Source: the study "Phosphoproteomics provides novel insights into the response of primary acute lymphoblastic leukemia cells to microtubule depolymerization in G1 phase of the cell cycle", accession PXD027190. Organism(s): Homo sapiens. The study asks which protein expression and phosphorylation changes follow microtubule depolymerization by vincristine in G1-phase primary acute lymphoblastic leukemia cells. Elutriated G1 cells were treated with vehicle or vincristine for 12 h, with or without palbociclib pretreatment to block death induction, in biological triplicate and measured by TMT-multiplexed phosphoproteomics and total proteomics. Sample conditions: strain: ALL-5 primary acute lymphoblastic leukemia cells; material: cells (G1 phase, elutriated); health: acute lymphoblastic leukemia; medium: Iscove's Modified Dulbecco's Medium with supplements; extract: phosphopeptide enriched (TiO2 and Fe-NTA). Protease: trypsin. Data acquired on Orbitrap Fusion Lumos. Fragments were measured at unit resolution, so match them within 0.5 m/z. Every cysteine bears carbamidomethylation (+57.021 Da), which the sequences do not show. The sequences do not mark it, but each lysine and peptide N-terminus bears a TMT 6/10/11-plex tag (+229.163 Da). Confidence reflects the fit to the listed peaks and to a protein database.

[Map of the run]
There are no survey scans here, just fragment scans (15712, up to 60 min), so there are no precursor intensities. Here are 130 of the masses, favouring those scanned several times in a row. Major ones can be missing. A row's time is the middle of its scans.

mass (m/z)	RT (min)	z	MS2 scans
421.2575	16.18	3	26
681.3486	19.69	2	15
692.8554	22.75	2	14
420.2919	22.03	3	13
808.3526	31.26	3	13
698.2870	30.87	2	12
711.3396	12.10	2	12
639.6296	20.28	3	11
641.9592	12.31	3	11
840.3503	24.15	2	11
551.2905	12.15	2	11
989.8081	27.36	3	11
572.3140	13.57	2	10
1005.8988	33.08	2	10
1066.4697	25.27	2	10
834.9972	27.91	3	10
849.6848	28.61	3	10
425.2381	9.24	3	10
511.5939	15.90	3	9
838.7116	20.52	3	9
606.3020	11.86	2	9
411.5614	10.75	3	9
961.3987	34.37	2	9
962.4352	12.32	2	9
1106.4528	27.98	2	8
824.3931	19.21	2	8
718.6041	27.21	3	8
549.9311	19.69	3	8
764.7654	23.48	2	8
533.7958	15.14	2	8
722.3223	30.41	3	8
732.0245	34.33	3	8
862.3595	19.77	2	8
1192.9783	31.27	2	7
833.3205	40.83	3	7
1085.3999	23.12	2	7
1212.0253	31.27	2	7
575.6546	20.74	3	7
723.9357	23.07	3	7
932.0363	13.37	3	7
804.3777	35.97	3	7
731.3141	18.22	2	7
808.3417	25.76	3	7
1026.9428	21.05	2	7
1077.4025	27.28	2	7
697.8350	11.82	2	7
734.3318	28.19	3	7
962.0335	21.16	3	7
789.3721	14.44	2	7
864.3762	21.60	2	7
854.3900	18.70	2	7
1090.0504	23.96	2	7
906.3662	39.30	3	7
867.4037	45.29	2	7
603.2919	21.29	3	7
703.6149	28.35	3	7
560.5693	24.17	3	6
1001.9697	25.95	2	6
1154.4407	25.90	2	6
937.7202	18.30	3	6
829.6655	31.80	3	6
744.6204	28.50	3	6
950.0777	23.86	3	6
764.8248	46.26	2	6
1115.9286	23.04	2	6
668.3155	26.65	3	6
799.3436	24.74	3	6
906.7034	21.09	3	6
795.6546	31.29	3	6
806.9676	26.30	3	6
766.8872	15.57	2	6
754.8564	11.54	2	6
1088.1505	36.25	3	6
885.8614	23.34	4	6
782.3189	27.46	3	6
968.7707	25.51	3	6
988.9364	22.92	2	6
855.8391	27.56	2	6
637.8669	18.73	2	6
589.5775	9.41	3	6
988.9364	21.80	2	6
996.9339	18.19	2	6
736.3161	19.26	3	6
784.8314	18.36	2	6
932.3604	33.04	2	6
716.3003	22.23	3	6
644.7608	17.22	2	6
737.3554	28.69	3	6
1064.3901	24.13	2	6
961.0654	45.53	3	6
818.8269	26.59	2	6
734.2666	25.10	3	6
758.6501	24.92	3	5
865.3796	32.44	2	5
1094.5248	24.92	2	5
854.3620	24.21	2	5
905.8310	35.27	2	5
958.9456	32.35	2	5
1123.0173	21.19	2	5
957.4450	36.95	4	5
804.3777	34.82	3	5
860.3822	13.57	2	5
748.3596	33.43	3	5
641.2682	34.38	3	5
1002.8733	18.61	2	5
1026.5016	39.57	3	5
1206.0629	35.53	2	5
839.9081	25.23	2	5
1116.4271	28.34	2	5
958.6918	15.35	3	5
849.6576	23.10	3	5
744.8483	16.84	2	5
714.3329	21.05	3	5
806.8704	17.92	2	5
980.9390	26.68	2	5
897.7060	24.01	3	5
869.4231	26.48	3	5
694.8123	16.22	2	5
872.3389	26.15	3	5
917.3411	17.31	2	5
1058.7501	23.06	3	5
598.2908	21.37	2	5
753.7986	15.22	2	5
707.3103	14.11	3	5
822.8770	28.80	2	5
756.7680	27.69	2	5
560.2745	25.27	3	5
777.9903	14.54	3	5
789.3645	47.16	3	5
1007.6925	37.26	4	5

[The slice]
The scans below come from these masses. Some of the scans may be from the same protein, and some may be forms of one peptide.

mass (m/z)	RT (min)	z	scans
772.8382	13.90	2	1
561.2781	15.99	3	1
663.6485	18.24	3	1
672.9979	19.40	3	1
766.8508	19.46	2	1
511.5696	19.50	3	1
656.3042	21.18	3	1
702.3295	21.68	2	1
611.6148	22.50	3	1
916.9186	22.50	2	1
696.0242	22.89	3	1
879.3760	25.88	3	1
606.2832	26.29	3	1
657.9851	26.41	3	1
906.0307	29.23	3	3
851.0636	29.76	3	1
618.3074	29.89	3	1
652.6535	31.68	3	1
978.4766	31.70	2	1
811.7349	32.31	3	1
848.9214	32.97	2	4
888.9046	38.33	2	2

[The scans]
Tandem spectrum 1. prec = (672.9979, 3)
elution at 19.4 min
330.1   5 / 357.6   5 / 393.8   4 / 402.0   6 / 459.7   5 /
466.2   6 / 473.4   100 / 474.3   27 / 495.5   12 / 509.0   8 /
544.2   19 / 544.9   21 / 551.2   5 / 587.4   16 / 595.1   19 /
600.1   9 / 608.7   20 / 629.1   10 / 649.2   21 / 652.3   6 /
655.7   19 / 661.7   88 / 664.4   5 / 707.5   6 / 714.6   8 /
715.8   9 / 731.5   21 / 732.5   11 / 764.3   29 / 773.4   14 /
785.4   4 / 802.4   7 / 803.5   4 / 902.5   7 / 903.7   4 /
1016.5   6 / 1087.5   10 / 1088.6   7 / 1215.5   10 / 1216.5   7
Annotated peaks: y2 at 473.4 | y2 M+1 at 474.3 | y5 at 731.5 | b8++ at 608.7 | b9-H3PO4++ at 595.1 | b7++ at 544.2 | y3 at 587.4 | b7-H3PO4++ at 495.5 | y5 M+1 at 732.5 | b7 at 1087.5 | b8 at 1215.5 | b11++ at 715.8 | y6 at 802.4 | b7 M+1 at 1088.6 | b8 M+1 at 1216.5 | b5 at 902.5 | b6 at 1016.5 | b6-H3PO4++ at 459.7 | y6-NH3 at 785.4 | y6 M+1 at 803.5
Sequence: TES(+79.97)FQNAQAGSNPK
Conf.: fairly confident, 85%
Also possible: T(+79.97)ESFQNAQAGSNPK [doubtful, 15%]
Source protein: A-kinase anchor protein 1, mitochondrial (AKAP1, Q92667)

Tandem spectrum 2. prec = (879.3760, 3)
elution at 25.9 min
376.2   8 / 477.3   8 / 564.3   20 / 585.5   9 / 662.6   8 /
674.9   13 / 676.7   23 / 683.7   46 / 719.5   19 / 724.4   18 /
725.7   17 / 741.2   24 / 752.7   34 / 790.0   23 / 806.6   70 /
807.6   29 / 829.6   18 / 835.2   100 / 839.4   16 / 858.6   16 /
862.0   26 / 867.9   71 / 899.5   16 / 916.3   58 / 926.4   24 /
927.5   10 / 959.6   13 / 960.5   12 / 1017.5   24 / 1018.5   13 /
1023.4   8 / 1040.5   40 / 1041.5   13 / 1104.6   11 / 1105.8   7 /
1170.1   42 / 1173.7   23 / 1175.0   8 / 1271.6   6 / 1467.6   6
Annotated peaks: b5 at 806.6 | y17++ at 916.3 | y12++ at 683.7 | y9 at 1040.5 | b5 M+1 at 807.6 | b8 at 1017.5 | y8 at 926.4 | b10-H3PO4 at 1173.7 | y15-H3PO4++ or b13-H2O++ at 790.0 | y5 at 564.3 | b4 at 719.5 | y6 at 724.4 | b12-H2O++ at 725.7 | y7 at 839.4 | y16-H2O++ at 858.6 | b15++ at 899.5 | y18++ at 959.6 | y9 M+1 at 1041.5 | b8 M+1 at 1018.5 | b9 at 1104.6 | y8 M+1 at 927.5 | y10++ at 585.5 | y4 at 477.3 | y9-NH3 at 1023.4 | y3 at 376.2 | b12 at 1467.6 | b10 at 1271.6
Sequence: LDFNSPGGSS(+79.97)PVENSDCSTNSR
Conf.: fairly confident, 90%
Also possible: LDFNSPGGS(+79.97)SPVENSDCSTNSR [doubtful, 5%]
Source protein: Little elongation complex subunit 1 (ICE1, Q9Y2F5)

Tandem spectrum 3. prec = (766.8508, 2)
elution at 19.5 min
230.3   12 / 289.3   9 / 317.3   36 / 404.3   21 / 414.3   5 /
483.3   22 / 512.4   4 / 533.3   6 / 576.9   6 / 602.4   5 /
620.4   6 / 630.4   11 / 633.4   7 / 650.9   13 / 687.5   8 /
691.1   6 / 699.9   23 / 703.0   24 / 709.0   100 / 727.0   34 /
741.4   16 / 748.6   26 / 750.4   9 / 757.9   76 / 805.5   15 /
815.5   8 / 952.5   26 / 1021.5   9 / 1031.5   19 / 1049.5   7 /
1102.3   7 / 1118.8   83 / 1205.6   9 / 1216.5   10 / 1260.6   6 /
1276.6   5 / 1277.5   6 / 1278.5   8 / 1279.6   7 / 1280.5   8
Annotated peaks: y12-H3PO4 at 1118.8 | parent-H2O++ at 757.9 | b1 at 317.3 | y10 at 952.5 | b3-H3PO4 at 483.3 | y4 at 404.3 | b9-H3PO4 at 1031.5 | y9 at 805.5 | b4-H3PO4 at 630.4 | y12 at 1216.5 | a1 at 289.3 | y11-H3PO4 at 1021.5 | b5-H3PO4 at 687.5 | b7-H3PO4 at 815.5 | y5 at 533.3 | b12-H3PO4 at 1260.6 | y6 at 620.4 | b2 at 414.3 | y6-H2O at 602.4
Sequence: SPS(+79.97)FGGASEASAR
Conf.: confident, 99%
Source protein: Trafficking protein particle complex subunit 12 (TRAPPC12, Q8WVT3)

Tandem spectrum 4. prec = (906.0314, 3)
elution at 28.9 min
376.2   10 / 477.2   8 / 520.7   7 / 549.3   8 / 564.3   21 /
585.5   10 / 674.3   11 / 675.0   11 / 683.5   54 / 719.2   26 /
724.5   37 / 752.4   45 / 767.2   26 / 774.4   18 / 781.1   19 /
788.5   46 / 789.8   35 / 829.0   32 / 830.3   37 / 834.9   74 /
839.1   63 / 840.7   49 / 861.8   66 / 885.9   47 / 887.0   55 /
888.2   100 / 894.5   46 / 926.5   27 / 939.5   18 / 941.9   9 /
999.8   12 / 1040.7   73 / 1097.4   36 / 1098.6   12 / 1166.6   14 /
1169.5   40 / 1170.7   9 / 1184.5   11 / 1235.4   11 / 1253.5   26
Against scan 2, this peptide measures about 79.97 Da heavier. The peaks in common include that scan's b4, y3, y4, y5, y8, y10++ and y12++. Shifted by that mass, divided by the ion's charge: scan 2's b8 to 1097.4, b9 to 1184.5, b15++ to 939.5, y18++ to 999.8.
Annotated peaks: y9 or b7 at 1040.7 | b14-H2O++ at 887.0 | y12++ at 683.5 | b5-H3PO4 at 788.5 | y10 at 1169.5 | y6 or b11++ at 724.5 | b8 at 1097.4 | y8 at 926.5 | b4 at 719.2 | y13++ at 767.2 | b10-H3PO4 at 1253.5 | y5 at 564.3 | b12++ at 774.4 | b15++ at 939.5 | b9-H2O at 1166.6 | y18++ at 999.8 | b8 M+1 at 1098.6 | b9 at 1184.5 | y12-H2O++ at 674.3 | y10++ at 585.5 | y3 at 376.2 | b8++ at 549.3 | y4 at 477.2
Sequence: LDFNS(+79.97)PGGSS(+79.97)PVENSDCSTNSR
Conf.: leaning, 80%
Also possible: LDFNS(+79.97)PGGS(+79.97)SPVENSDCSTNSR [doubtful, 10%]
Source protein: Little elongation complex subunit 1 (ICE1, Q9Y2F5)

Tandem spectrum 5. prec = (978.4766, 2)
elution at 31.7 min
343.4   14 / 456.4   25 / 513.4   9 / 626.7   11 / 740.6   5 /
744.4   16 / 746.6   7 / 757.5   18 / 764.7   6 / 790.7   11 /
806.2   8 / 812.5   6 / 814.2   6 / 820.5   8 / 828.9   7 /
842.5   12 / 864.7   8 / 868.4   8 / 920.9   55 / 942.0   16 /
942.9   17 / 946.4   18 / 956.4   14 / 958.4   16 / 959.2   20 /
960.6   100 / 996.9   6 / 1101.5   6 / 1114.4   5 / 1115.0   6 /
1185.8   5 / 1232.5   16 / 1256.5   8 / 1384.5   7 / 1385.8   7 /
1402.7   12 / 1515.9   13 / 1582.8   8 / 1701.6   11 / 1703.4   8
Annotated peaks: b2 at 456.4 | b5 at 757.5 | y11-H3PO4 at 1232.5 | y7-H3PO4 at 744.4 | b1 at 343.4 | y14-H3PO4 at 1515.9 | y13-H3PO4 at 1402.7 | y7 at 842.5 | b4 at 626.7 | b3 at 513.4 | b13-H3PO4 at 1582.8 | y10-H3PO4 at 1101.5 | b5-NH3 at 740.6 | b9 at 1185.8
Sequence: LIGLMNNEAAQES(+79.97)TR
Conf.: fairly confident, 85%
Also possible: LIGLMNNEAAQEST(+79.97)R [doubtful, 10%]
Source protein: Serine/threonine-protein kinase VRK2 (VRK2, Q86Y07)

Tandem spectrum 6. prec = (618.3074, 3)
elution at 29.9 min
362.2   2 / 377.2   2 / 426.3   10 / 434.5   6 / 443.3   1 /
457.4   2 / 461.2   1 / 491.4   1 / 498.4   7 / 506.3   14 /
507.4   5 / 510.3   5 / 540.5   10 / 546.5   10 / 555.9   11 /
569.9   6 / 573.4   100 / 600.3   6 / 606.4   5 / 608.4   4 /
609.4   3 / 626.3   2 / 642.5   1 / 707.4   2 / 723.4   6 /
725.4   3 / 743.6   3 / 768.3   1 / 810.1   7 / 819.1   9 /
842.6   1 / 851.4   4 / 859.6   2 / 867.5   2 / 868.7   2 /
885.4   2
Annotated peaks: b7++ at 506.3 | b8++ at 555.9 | b6++ at 426.3 | b13++ at 819.1 | b13-H2O++ at 810.1 | b5 at 723.4 | b6 at 851.4 | y7-H2O at 725.4 | y7 at 743.6 | y8 at 842.6
Sequence: ASS(+79.97)PAQCVTPVQTVV
Conf.: leaning, 75%
Also possible: AS(+79.97)SPAQCVTPVQTVV [doubtful, 15%]
Source protein: Phosphatidylinositol-3,5-bisphosphate 3-phosphatase MTMR2 (MTMR2, Q13614)

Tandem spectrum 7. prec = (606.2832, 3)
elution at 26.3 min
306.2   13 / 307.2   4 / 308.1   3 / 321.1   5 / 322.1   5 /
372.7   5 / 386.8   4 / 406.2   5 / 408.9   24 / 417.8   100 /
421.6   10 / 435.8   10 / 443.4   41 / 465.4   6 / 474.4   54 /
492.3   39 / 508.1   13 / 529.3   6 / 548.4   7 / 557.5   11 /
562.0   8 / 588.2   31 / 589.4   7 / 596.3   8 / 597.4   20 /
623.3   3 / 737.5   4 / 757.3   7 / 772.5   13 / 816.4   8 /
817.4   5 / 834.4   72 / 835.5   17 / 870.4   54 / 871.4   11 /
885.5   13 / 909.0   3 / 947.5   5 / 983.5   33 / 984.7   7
Annotated peaks: y7++ at 417.8 | y7 at 834.4 | b6 at 870.4 | y8++ at 474.4 | b7-H3PO4++ at 443.4 | b7++ at 492.3 | b7 at 983.5 | y7-H2O++ at 408.9 | y7 M+1 at 835.5 | y2 at 306.2 | b6-H3PO4 at 772.5 | b7-H3PO4 at 885.5 | b6 M+1 at 871.4 | b6++ at 435.8 | b3-NH3 at 596.3 | y7-H2O at 816.4 | b7 M+1 at 984.7 | b5 at 757.3 | y8-H2O++ at 465.4 | y8 at 947.5 | y7-H2O M+1 at 817.4 | y5 at 623.3
Sequence: S(+79.97)ESSGILPNTTDMR
Conf.: tentative, 55%
Also possible: SES(+79.97)SGILPNTTDMR [doubtful, 30%]; SESS(+79.97)GILPNTTDMR [doubtful, 15%]
Source protein: A-kinase anchor protein 1, mitochondrial (AKAP1, Q92667)

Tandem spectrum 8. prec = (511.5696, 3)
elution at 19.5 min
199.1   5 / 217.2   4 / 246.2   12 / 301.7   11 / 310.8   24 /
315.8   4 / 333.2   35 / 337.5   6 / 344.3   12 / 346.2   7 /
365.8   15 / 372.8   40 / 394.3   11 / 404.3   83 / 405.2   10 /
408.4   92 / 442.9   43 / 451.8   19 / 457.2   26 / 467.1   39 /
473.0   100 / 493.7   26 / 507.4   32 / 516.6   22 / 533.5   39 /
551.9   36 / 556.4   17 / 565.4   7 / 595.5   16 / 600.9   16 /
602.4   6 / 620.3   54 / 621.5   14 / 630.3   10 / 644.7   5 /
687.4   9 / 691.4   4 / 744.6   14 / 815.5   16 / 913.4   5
Annotated peaks: b7-H3PO4++ at 408.4 | y4 at 404.3 | y6 at 620.3 | b6-H3PO4++ at 372.8 | b10-H3PO4++ at 551.9 | y3 at 333.2 | b7++ at 457.2 | y6++ at 310.8 | b9-H3PO4++ at 516.6 | b8-H3PO4++ at 451.8 | b9-H2O++ at 556.4 | b7-H3PO4 at 815.5 | b11-H3PO4++ at 595.5 | b10++ at 600.9 | y8-H2O++ at 365.8 | y6 M+1 at 621.5 | y2 at 246.2 | b5-H3PO4++ at 344.3 | y6-H2O++ at 301.7 | y9-H2O++ at 394.3 | y4 M+1 at 405.2 | b4-H3PO4 at 630.3 | b5-H3PO4 at 687.4 | b9++ at 565.4 | y7++ at 346.2 | y6-H2O at 602.4 | b7 at 913.4 | b4-H3PO4++ at 315.8 | y7 at 691.4
Sequence: S(+79.97)PSFGGASEASAR
Conf.: fairly confident, 85%
Also possible: SPS(+79.97)FGGASEASAR [doubtful, 15%]
Source protein: Trafficking protein particle complex subunit 12 (TRAPPC12, Q8WVT3)

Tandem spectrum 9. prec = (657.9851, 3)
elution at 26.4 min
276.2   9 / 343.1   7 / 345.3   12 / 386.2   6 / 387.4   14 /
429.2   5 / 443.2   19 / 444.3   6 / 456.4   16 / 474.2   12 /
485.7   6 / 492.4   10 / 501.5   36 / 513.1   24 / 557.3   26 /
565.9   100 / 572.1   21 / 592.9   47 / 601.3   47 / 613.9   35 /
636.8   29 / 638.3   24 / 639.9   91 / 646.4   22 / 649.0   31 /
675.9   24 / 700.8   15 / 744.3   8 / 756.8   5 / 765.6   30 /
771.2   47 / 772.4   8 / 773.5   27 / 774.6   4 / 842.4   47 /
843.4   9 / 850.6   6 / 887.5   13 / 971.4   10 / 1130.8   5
Against scan 5, the neutral mass is about 15.99 Da heavier. Shared peaks include that scan's b2 and y7. Moved by the same mass: scan 5's b5 to 773.5.
Annotated peaks: b8++ at 565.9 | y7 at 842.4 | b9++ at 601.3 | y6 at 771.2 | b7++ at 501.5 | b12++ at 765.6 | b10++ at 636.8 | b5 at 773.5 | y4 at 572.1 | y3 at 443.2 | b2 at 456.4 | b11++ at 700.8 | b5++ at 387.4 | b6 at 887.5 | y4-H3PO4 at 474.2 | y3-H3PO4 at 345.3 | b7-H2O++ at 492.4 | y8 at 971.4 | y7 M+1 at 843.4 | y2 at 276.2 | y6 M+1 at 772.4 | y7-H3PO4 at 744.3 | b14-H3PO4++ at 850.6 | y6++ at 386.2 | y3 M+1 at 444.3 | b8 at 1130.8 | b5 M+1 at 774.6
Sequence: LIGLM(+15.99)NNEAAQES(+79.97)TR
Conf.: leaning, 70%
Also possible: LIGLM(+15.99)NNEAAQEST(+79.97)R [doubtful, 25%]
Source protein: Serine/threonine-protein kinase VRK2 (VRK2, Q86Y07)

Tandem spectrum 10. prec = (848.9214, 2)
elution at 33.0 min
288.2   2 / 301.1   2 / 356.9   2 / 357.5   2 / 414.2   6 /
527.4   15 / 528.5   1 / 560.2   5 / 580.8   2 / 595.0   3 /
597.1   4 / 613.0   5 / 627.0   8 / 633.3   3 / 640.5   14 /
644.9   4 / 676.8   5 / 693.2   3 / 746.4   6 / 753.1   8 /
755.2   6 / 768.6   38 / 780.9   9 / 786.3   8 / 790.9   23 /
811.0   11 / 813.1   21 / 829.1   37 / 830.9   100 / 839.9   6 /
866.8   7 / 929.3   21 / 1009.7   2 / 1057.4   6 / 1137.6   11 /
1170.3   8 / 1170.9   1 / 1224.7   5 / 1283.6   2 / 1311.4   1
Annotated peaks: b5 at 768.6 | y9 at 929.3 | b3 at 527.4 | b4 at 640.5 | b9 at 1137.6 | y11 at 1170.3 | b2 at 414.2 | y10 at 1057.4 | parent-H2O++ at 839.9 | y5 at 560.2 | b10 at 1224.7 | b8 at 1009.7 | b1 at 301.1 | y3-H3PO4 at 288.2 | y12 at 1283.6 | b3 M+1 at 528.5
Sequence: ALLLQGPSQSSS(+79.97)EA
Conf.: fairly confident, 90%
Also possible: ALLLQGPSQSS(+79.97)SEA [doubtful, 10%]
Source protein: Regulator of G-protein signaling 19 (RGS19, P49795)

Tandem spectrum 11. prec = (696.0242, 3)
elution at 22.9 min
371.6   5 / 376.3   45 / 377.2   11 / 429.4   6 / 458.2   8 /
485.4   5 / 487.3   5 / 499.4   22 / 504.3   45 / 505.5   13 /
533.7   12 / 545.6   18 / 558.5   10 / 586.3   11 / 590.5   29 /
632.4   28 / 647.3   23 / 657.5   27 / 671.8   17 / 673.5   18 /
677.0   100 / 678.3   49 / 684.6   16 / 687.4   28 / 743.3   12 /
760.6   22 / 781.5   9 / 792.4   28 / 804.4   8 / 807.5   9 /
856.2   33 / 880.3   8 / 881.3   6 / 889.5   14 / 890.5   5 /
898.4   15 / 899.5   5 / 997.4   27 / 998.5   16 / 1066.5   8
Annotated peaks: y2 at 504.3 | y1 at 376.3 | b14++ at 856.2 | b10-H2O++ at 590.5 | b13++ at 792.4 | y3 at 632.4 | b8 at 997.4 | b8++ at 499.4 | y4 at 760.6 | y7++ at 545.6 | b8 M+1 at 998.5 | b7 at 898.4 | y5 at 889.5 | b9-H2O++ at 533.7 | y1 M+1 at 377.2 | b9-H2O at 1066.5 | y2-NH3 at 487.3 | y5 M+1 at 890.5
Sequence: SGS(+79.97)NGSVVSLEQQQK
Conf.: tentative, 60%
Also possible: SGSNGS(+79.97)VVSLEQQQK [doubtful, 20%]; S(+79.97)GSNGSVVSLEQQQK [doubtful, 15%]
Source protein: Kinesin-like protein KIF7 (KIF7, Q2M1P5)

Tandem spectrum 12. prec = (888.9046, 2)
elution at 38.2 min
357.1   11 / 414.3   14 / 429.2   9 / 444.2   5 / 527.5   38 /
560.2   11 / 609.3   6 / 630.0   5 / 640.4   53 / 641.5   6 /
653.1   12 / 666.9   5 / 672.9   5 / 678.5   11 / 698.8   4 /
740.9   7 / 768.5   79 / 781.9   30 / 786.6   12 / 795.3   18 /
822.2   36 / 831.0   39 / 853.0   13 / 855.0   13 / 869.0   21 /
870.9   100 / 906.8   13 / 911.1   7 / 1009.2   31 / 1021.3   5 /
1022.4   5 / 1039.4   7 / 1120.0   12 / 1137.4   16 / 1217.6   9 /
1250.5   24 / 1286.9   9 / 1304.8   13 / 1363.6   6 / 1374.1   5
Compared with scan 10, the neutral mass is about 79.97 Da heavier. Recurring here: that scan's b2, b3, b4, b5 and y5. Shifted by that mass: scan 10's b9 to 1217.6, b10 to 1304.8, y9 to 1009.2, y10 to 1137.4, y11 to 1250.5.
Annotated peaks: b5 at 768.5 | b4 at 640.4 | b3 at 527.5 | y9 at 1009.2 | y11 at 1250.5 | y10 at 1137.4 | b2 at 414.3 | y7 at 855.0 | b10 at 1304.8 | y5 at 560.2 | b9 at 1217.6 | b10-H2O at 1286.9 | y10-H3PO4 at 1039.4 | y9-H3PO4 at 911.1 | y12 at 1363.6 | b4 M+1 at 641.5
Sequence: ALLLQGPS(+79.97)QSSS(+79.97)EA
Conf.: tentative, 60%
Also possible: ALLLQGPS(+79.97)QSS(+79.97)SEA [doubtful, 30%]
Source protein: Regulator of G-protein signaling 19 (RGS19, P49795)

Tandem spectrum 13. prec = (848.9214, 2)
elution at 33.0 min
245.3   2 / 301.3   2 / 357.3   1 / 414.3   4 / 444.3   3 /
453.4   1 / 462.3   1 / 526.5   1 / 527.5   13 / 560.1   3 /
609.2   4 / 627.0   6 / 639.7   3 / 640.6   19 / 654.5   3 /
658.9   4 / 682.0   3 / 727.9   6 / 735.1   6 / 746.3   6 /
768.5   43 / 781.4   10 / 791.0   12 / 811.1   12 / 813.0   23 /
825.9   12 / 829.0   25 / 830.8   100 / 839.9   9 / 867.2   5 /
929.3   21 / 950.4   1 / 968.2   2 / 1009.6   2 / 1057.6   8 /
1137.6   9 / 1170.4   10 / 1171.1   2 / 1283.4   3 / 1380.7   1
Annotated peaks: b5 at 768.5 | y9 at 929.3 | b4 at 640.6 | b3 at 527.5 | y11 at 1170.4 | parent-H2O++ at 839.9 | b9 at 1137.6 | y10 at 1057.6 | b2 at 414.3 | y5 at 560.1 | y12 at 1283.4 | b8 at 1009.6 | b1 at 301.3 | y5-H3PO4 at 462.3 | b12-H3PO4 at 1380.7
Sequence: ALLLQGPSQSSS(+79.97)EA
Conf.: tentative, 45%
Also possible: ALLLQGPSQSS(+79.97)SEA [doubtful, 30%]; ALLLQGPSQS(+79.97)SSEA [doubtful, 25%]
Source protein: Regulator of G-protein signaling 19 (RGS19, P49795)

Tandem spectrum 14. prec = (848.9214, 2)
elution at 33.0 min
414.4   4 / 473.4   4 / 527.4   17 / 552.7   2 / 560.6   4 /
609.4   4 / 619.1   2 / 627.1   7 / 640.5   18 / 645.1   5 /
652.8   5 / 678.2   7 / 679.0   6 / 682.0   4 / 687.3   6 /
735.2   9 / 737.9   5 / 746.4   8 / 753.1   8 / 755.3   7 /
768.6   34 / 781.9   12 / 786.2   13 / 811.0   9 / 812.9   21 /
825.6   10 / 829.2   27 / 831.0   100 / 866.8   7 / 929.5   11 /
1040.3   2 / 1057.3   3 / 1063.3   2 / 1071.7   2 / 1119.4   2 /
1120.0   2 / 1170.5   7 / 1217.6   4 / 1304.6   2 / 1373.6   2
The same precursor as scan 10 and at about the same time. A modification may sit on another residue here, which would move the fragments between the two sites. Shared peaks include scan 10's b2, b3, b4, b5, y9, y10 and y11.
Annotated peaks: b5 at 768.6 | b4 at 640.5 | b3 at 527.4 | y9 at 929.5 | b6 at 825.6 | y11 at 1170.5 | b2 at 414.4 | b9 at 1217.6 | y10 at 1057.3 | b11-H2O at 1373.6 | b8-H2O at 1071.7
Sequence: ALLLQGPS(+79.97)QSSSEA
Conf.: confident, 98%
Source protein: Regulator of G-protein signaling 19 (RGS19, P49795)

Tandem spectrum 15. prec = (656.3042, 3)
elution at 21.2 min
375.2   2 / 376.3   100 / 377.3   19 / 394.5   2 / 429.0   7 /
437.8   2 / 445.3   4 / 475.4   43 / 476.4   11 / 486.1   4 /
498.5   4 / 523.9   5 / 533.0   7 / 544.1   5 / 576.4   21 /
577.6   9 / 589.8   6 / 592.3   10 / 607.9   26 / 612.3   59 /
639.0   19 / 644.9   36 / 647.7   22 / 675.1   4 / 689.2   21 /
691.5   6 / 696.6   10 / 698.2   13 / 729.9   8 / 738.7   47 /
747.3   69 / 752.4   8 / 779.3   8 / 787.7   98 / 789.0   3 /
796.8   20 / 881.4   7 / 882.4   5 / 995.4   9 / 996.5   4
Annotated peaks: y1 at 376.3 | y2 at 475.4 | b9-H3PO4++ at 647.7 | y3 at 576.4 | b11++ at 796.8 | b8++ at 639.0 | y1 M+1 at 377.3 | b10-H3PO4++ at 698.2 | y2 M+1 at 476.4 | b9++ at 696.6 | b3 at 592.3 | y3 M+1 at 577.6 | b6 at 995.4 | b4 at 752.4 | b5 at 881.4 | b7-H3PO4++ at 533.0 | y4 at 691.5 | b8-H3PO4++ at 589.8 | b5 M+1 at 882.4 | b6 M+1 at 996.5 | b2 at 445.3 | y6-H3PO4++ at 437.8
Sequence: SQFCENS(+79.97)NDTVK
Conf.: confident, 99%
Source protein: Protein NPAT (NPAT, Q14207)

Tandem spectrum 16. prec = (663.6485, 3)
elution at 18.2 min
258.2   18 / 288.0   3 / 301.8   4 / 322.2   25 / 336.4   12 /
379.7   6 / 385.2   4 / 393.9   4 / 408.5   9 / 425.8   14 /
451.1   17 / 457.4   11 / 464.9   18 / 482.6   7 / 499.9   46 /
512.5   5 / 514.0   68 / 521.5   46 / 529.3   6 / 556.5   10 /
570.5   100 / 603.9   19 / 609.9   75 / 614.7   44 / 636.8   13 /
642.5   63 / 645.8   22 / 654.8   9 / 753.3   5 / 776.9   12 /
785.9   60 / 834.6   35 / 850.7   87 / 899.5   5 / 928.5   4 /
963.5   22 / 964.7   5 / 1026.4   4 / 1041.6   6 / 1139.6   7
Annotated peaks: b8++ at 570.5 | b9-H2O++ at 609.9 | b7++ at 514.0 | b8-H3PO4++ at 521.5 | b13++ at 834.6 | y2 at 322.2 | y8 at 963.5 | y12-H3PO4++ at 645.8 | b7-H3PO4++ at 464.9 | y7++ at 425.8 | b12++ at 776.9 | b4-H3PO4++ at 336.4 | b6++ at 457.4 | b6-H3PO4++ at 408.5 | y8++ at 482.6 | b8 at 1139.6 | b8-H3PO4 at 1041.6 | b5-H3PO4++ at 379.7 | y8 M+1 at 964.7 | y6 at 753.3 | b7 at 1026.4 | b7-H3PO4 at 928.5 | b4++ at 385.2 | b3++ at 301.8
Sequence: RSES(+79.97)SGILPNTTDM(+15.99)R
Conf.: tentative, 55%
Also possible: RS(+79.97)ESSGILPNTTDM(+15.99)R [doubtful, 30%]; RSESS(+79.97)GILPNTTDM(+15.99)R [doubtful, 10%]
Source protein: A-kinase anchor protein 1, mitochondrial (AKAP1, Q92667)

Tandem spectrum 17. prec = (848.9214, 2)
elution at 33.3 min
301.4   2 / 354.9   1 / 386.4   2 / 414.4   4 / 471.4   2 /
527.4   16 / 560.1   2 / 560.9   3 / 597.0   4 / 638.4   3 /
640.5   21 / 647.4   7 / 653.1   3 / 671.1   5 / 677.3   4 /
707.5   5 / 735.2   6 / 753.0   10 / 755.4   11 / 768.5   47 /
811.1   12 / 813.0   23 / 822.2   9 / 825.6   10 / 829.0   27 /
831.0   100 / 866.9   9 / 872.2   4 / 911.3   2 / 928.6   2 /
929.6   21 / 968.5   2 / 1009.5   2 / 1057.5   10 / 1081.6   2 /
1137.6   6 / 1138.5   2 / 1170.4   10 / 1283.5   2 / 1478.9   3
The same precursor as scan 10 and at about the same time. A modification may sit on another residue here, which would move the fragments between the two sites. Shared peaks include that scan's b4, b5, b8, b9, y5, y9, y10 and y11.
Annotated peaks: y9-H3PO4 at 831.0 | b5 at 768.5 | y9 at 929.6 | b4 at 640.5 | b3 at 527.4 | y10 at 1057.5 | b6 at 825.6 | y11 at 1170.4 | b9 at 1137.6 | y6-NH3 at 671.1 | y7-H3PO4 at 677.3 | b2 at 414.4 | y8 at 872.2 | b12 at 1478.9 | b8 at 1009.5 | y5 at 560.1 | y9-H2O at 911.3 | b9 M+1 at 1138.5
Sequence: ALLLQGPSQS(+79.97)SSEA
Conf.: tentative, 60%
Also possible: ALLLQGPSQSS(+79.97)SEA [doubtful, 25%]; ALLLQGPSQSSS(+79.97)EA [doubtful, 10%]
Source protein: Regulator of G-protein signaling 19 (RGS19, P49795)

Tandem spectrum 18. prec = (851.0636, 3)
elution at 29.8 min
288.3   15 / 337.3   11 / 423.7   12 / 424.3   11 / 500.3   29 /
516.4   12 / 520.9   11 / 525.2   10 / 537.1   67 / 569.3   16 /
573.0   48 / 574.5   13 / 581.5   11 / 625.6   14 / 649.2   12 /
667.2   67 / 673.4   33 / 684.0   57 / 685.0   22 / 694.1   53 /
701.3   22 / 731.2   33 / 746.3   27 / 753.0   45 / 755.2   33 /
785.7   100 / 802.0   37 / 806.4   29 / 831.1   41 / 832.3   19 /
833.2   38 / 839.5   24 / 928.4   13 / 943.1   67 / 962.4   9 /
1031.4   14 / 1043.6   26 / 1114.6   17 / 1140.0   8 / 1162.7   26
Annotated peaks: b17++ at 943.1 | y5 at 667.2 | b14++ at 755.2 | b5 at 673.4 | y4 at 500.3 | y8 at 1043.6 | b10 at 1162.7 | y9 at 1114.6 | y5-H3PO4 at 569.3 | y2 at 288.3 | b11++ at 625.6 | b4 at 574.5 | y7 at 928.4 | b5++ at 337.3 | b7++ at 424.3 | b8 at 962.4 | b21-H3PO4++ at 1140.0
Sequence: SASVVSSDSISTSADNFS(+79.97)PDLR
Conf.: fairly confident, 90%
Source protein: Phosphatidylinositol-3,5-bisphosphate 3-phosphatase MTMR2 (MTMR2, Q13614)

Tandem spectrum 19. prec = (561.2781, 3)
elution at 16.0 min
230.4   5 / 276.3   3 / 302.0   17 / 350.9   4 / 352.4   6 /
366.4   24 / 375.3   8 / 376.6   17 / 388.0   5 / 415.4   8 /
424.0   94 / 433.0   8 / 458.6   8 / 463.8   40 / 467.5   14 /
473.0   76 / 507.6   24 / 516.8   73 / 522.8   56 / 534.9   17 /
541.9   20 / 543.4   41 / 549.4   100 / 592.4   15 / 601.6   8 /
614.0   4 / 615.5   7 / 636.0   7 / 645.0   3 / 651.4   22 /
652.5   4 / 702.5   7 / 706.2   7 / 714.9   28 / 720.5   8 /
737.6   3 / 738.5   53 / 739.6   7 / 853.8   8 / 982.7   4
Annotated peaks: b5-H3PO4++ at 424.0 | b5++ at 473.0 | y5 at 738.5 | y2 at 463.8 | b6-H2O++ at 507.6 | b4-H3PO4++ at 366.4 | y4 at 651.4 | y1 at 376.6 | b3-H3PO4++ at 302.0 | b6-H3PO4++ at 467.5 | b4++ at 415.4 | b8-H2O++ at 601.6 | y6 at 853.8 | y5 M+1 at 739.6 | b3++ at 350.9 | y4 M+1 at 652.5 | y7 at 982.7 | b9-H2O++ at 645.0
Sequence: RFS(+79.97)EDSSTSK
Conf.: confident, 99%
Source protein: Protein NPAT (NPAT, Q14207)

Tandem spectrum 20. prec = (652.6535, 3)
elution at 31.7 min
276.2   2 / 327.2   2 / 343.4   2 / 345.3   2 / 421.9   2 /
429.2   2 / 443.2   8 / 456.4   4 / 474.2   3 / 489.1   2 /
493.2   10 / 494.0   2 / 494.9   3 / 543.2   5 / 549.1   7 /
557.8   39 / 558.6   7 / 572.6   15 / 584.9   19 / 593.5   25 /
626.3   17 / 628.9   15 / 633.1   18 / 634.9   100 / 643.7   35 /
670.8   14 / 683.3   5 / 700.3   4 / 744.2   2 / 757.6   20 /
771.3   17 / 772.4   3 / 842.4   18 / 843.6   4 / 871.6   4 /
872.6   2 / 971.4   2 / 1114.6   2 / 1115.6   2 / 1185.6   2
The same neutral mass as scan 5, in a different charge state and at about the same time. The peaks in common include scan 5's b1, b2, b5 and y7.
Annotated peaks: b8++ at 557.8 | b9++ at 593.5 | b5 at 757.6 | y7 at 842.4 | y6 at 771.3 | b10++ at 628.9 | b7++ at 493.2 | y3 at 443.2 | b8-H2O++ at 549.1 | y9++ at 543.2 | y5-NH3 at 683.3 | b2 at 456.4 | y5 at 700.3 | b6 at 871.6 | y6 M+1 at 772.4 | y4-H3PO4 at 474.2 | b8 at 1114.6 | y3-H3PO4 at 345.3 | y2 at 276.2 | b1 at 343.4 | y8 at 971.4 | b6 M+1 at 872.6 | b8 M+1 at 1115.6
Sequence: LIGLMNNEAAQES(+79.97)TR
Conf.: fairly confident, 85%
Also possible: LIGLMNNEAAQEST(+79.97)R [doubtful, 10%]
Source protein: Serine/threonine-protein kinase VRK2 (VRK2, Q86Y07)

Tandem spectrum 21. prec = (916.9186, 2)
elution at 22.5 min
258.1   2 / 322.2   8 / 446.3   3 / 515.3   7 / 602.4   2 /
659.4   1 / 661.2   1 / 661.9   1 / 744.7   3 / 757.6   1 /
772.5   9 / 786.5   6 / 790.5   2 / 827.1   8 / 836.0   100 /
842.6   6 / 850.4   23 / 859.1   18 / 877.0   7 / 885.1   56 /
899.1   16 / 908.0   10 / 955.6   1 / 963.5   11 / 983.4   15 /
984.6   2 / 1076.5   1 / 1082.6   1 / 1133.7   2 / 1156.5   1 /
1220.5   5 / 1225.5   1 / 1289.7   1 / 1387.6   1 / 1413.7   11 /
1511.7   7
Annotated peaks: y7 at 850.4 | b7 at 983.4 | b12-H3PO4 at 1413.7 | y8 at 963.5 | parent-H2O++ at 908.0 | b6-H3PO4 at 772.5 | y2 at 322.2 | b12 at 1511.7 | b3-H3PO4 at 515.3 | a6 at 842.6 | y11 at 1220.5 | b2 at 446.3 | y10 at 1133.7 | b4-H3PO4 at 602.4 | b7 M+1 at 984.6 | y12-H3PO4 at 1289.7 | b5-H3PO4 at 659.4
Sequence: SES(+79.97)SGILPNTTDM(+15.99)R
Conf.: fairly confident, 95%
Source protein: A-kinase anchor protein 1, mitochondrial (AKAP1, Q92667)

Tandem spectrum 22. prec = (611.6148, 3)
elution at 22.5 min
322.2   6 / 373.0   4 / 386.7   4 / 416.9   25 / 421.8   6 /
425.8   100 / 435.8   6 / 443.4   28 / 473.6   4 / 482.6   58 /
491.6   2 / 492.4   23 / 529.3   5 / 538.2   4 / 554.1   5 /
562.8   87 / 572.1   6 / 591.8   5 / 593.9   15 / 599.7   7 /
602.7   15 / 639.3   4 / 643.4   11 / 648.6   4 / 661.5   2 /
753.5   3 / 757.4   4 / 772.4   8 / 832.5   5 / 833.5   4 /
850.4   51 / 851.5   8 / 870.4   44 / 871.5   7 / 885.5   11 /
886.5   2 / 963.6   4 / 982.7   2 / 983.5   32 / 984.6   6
Annotated peaks: y7++ at 425.8 | y8++ at 482.6 | y7 at 850.4 | b6 at 870.4 | b7 at 983.5 | b7-H3PO4++ at 443.4 | y7-H2O++ at 416.9 | b7++ at 492.4 | b7-H3PO4 at 885.5 | y7 M+1 at 851.5 | b6-H3PO4 at 772.4 | b6 M+1 at 871.5 | y2 at 322.2 | b7 M+1 at 984.6 | b5 at 757.4 | y8 at 963.6 | y5 at 639.3 | y4 at 538.2 | b10++ at 648.6 | y6 at 753.5 | b8-H3PO4 at 982.7 | b7-H3PO4 M+1 at 886.5
Sequence: S(+79.97)ESSGILPNTTDM(+15.99)R
Conf.: doubtful, 35%
Also possible: SES(+79.97)SGILPNTTDM(+15.99)R [doubtful, 35%]; SESS(+79.97)GILPNTTDM(+15.99)R [doubtful, 25%]
Source protein: A-kinase anchor protein 1, mitochondrial (AKAP1, Q92667)

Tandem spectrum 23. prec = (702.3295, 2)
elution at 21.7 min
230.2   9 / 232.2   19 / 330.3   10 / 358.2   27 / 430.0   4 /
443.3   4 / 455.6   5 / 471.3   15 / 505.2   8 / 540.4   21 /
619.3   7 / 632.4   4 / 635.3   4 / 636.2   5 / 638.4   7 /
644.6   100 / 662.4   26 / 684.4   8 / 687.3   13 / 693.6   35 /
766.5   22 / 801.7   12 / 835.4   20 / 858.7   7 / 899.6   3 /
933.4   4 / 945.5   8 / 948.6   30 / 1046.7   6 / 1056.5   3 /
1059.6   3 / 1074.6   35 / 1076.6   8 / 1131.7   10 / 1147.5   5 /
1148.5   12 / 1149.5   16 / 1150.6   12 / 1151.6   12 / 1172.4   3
Annotated peaks: parent-H2O++ at 693.6 | b8-H3PO4 at 1074.6 | y9-H3PO4 at 948.6 | b1 at 358.2 | y7 at 766.5 | b3-H3PO4 at 540.4 | y8-H3PO4 at 835.4 | y2 at 232.2 | b2 at 471.3 | a1 at 330.3 | b7-H3PO4 at 945.5 | y5 at 505.2 | y6 at 619.3 | b3 at 638.4 | a2 at 443.3 | y8 at 933.4 | b5 at 899.6 | b8 at 1172.4
Sequence: QIS(+79.97)FNGSEGR
Conf.: confident, 99%
Source protein: Chromodomain-helicase-DNA-binding protein 1 (CHD1, O14646)

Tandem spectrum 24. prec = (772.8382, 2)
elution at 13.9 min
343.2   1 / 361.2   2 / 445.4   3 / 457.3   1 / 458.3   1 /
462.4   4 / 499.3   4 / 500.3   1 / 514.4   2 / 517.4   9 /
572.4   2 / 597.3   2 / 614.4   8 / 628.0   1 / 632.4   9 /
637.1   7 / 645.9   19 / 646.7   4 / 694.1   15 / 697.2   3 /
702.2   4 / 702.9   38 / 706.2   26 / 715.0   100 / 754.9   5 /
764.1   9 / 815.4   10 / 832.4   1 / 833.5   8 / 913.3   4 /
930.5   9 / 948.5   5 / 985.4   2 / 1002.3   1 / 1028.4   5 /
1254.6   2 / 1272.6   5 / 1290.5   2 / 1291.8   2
Annotated peaks: b5-H3PO4 at 815.4 | y4 at 517.4 | b6-H3PO4 at 930.5 | parent-H2O++ at 764.1 | y5 at 632.4 | y5-H2O at 614.4 | b9-H3PO4++ at 637.1 | b9-H3PO4 at 1272.6 | b6 at 1028.4 | b5 at 913.3 | y4-H2O at 499.3 | b2 at 445.4 | y3 at 361.2 | b3-H3PO4 at 514.4
Sequence: SQS(+79.97)WDDRGER
Conf.: leaning, 80%
Also possible: S(+79.97)QSWDDRGER [doubtful, 15%]
Source protein: GRB10-interacting GYF protein 1 (GIGYF1, O75420)

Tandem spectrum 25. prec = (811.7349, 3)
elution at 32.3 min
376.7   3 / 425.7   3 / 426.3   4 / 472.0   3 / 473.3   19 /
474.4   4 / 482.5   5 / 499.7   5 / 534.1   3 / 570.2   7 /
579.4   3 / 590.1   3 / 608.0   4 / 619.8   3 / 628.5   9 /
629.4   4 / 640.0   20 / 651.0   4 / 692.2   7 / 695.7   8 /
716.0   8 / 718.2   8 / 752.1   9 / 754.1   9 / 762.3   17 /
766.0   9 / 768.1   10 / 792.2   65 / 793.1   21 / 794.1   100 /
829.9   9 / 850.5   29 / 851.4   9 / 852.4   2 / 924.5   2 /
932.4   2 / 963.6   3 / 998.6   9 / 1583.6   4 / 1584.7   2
Annotated peaks: b13++ or b14-H3PO4++ at 792.2 | y5 at 850.5 | y2 at 473.3 | y12++ at 768.1 | b7 at 998.6 | y5 M+1 at 851.4 | b10++ at 628.5 | y11++ at 718.2 | y6++ at 482.5 | b13 at 1583.6 | y2 M+1 at 474.4 | y6 at 963.6 | y5++ at 425.7 | y5-H3PO4++ at 376.7 | b13 M+1 at 1584.7
Sequence: SCSS(+79.97)PAVSAVSQLPLS(+79.97)PK
Conf.: leaning, 70%
Also possible: SCS(+79.97)SPAVSAVSQLPLS(+79.97)PK [doubtful, 15%]; S(+79.97)CSSPAVSAVSQLPLS(+79.97)PK [doubtful, 10%]
Source protein: Little elongation complex subunit 1 (ICE1, Q9Y2F5)

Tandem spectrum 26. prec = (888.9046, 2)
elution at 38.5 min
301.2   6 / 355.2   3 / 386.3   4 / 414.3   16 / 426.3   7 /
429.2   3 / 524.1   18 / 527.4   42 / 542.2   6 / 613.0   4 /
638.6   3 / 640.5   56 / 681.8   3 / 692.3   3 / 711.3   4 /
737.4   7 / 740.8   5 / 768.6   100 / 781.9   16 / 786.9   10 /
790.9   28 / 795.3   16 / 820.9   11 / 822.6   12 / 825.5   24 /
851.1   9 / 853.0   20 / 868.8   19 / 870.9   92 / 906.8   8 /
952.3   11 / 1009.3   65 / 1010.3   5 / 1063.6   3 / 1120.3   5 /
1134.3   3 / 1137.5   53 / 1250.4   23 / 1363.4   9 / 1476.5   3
Compared with scan 10, the neutral mass is about 79.97 Da heavier. Shared peaks include that scan's b1, b2, b3, b4 and b5. Moved by the same mass: scan 10's y9 to 1009.3, y10 to 1137.5, y11 to 1250.4, y12 to 1363.4.
Annotated peaks: b5 at 768.6 | y9 at 1009.3 | b4 at 640.5 | y10 at 1137.5 | b3 at 527.4 | b6 at 825.5 | y11 at 1250.4 | b2 at 414.3 | y8 at 952.3 | y12 at 1363.4 | y5-H2O at 542.2 | b1 at 301.2 | y10-NH3 at 1120.3 | y9 M+1 at 1010.3 | a2 at 386.3 | y13 at 1476.5
Sequence: ALLLQGPS(+79.97)QSSS(+79.97)EA
Conf.: tentative, 50%
Also possible: ALLLQGPS(+79.97)QSS(+79.97)SEA [doubtful, 30%]; ALLLQGPS(+79.97)QS(+79.97)SSEA [doubtful, 15%]
Source protein: Regulator of G-protein signaling 19 (RGS19, P49795)

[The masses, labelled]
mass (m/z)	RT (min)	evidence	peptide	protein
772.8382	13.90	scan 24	SQS(+79.97)WDDRGER (site uncertain)	GIGYF1
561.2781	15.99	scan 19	RFS(+79.97)EDSSTSK	NPAT
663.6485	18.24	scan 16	RSES(+79.97)SGILPNTTDM(+15.99)R (site uncertain)	AKAP1
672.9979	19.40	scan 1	TES(+79.97)FQNAQAGSNPK (site uncertain)	AKAP1
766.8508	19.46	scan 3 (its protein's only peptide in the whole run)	SPS(+79.97)FGGASEASAR	TRAPPC12 (rests on one peptide)
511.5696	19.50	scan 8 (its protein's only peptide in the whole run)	S(+79.97)PSFGGASEASAR (site uncertain)	TRAPPC12 (rests on one peptide)
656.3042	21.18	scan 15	SQFCENS(+79.97)NDTVK	NPAT
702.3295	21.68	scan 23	QIS(+79.97)FNGSEGR	CHD1
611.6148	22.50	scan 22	S(+79.97)ESSGILPNTTDM(+15.99)R (site uncertain)	AKAP1
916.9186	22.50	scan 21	SES(+79.97)SGILPNTTDM(+15.99)R	AKAP1
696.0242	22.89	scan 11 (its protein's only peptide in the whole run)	SGS(+79.97)NGSVVSLEQQQK (site uncertain)	KIF7 (rests on one peptide)
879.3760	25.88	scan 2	LDFNSPGGSS(+79.97)PVENSDCSTNSR (site uncertain)	ICE1
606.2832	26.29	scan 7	S(+79.97)ESSGILPNTTDMR (site uncertain)	AKAP1
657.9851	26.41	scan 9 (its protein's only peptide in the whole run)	LIGLM(+15.99)NNEAAQES(+79.97)TR (site uncertain)	VRK2 (rests on one peptide)
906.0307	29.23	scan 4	LDFNS(+79.97)PGGSS(+79.97)PVENSDCSTNSR (site uncertain)	ICE1
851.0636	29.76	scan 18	SASVVSSDSISTSADNFS(+79.97)PDLR	MTMR2
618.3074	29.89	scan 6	ASS(+79.97)PAQCVTPVQTVV (site uncertain)	MTMR2
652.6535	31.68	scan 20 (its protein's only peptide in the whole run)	LIGLMNNEAAQES(+79.97)TR (site uncertain)	VRK2 (rests on one peptide)
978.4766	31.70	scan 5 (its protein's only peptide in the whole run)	LIGLMNNEAAQES(+79.97)TR (site uncertain)	VRK2 (rests on one peptide)
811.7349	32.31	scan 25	SCSS(+79.97)PAVSAVSQLPLS(+79.97)PK (site uncertain)	ICE1
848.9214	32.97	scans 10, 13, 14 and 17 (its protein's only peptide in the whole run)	ALLLQGPS(+79.97)QSSSEA	RGS19 (rests on one peptide)
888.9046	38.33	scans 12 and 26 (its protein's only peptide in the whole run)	ALLLQGPS(+79.97)QSSS(+79.97)EA (site uncertain)	RGS19 (rests on one peptide)

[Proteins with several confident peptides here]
- Scans 1, 7, 16, 21 and 22: 3 peptides of A-kinase anchor protein 1, mitochondrial (AKAP1, Q92667). These scans cover residues 104-118 and 590-603 of its 903 residues.
- Scans 2, 4 and 25: 2 peptides of Little elongation complex subunit 1 (ICE1, Q9Y2F5). These scans cover residues 935-956 and 1888-1905 of its 2266 residues.
- Scans 6 and 18: 2 peptides of Phosphatidylinositol-3,5-bisphosphate 3-phosphatase MTMR2 (MTMR2, Q13614). These scans cover residues 41-62 and 629-643 of its 643 residues.
- Scans 15 and 19: 2 peptides of Protein NPAT (NPAT, Q14207). These scans cover residues 548-559 and 1294-1303 of its 1427 residues.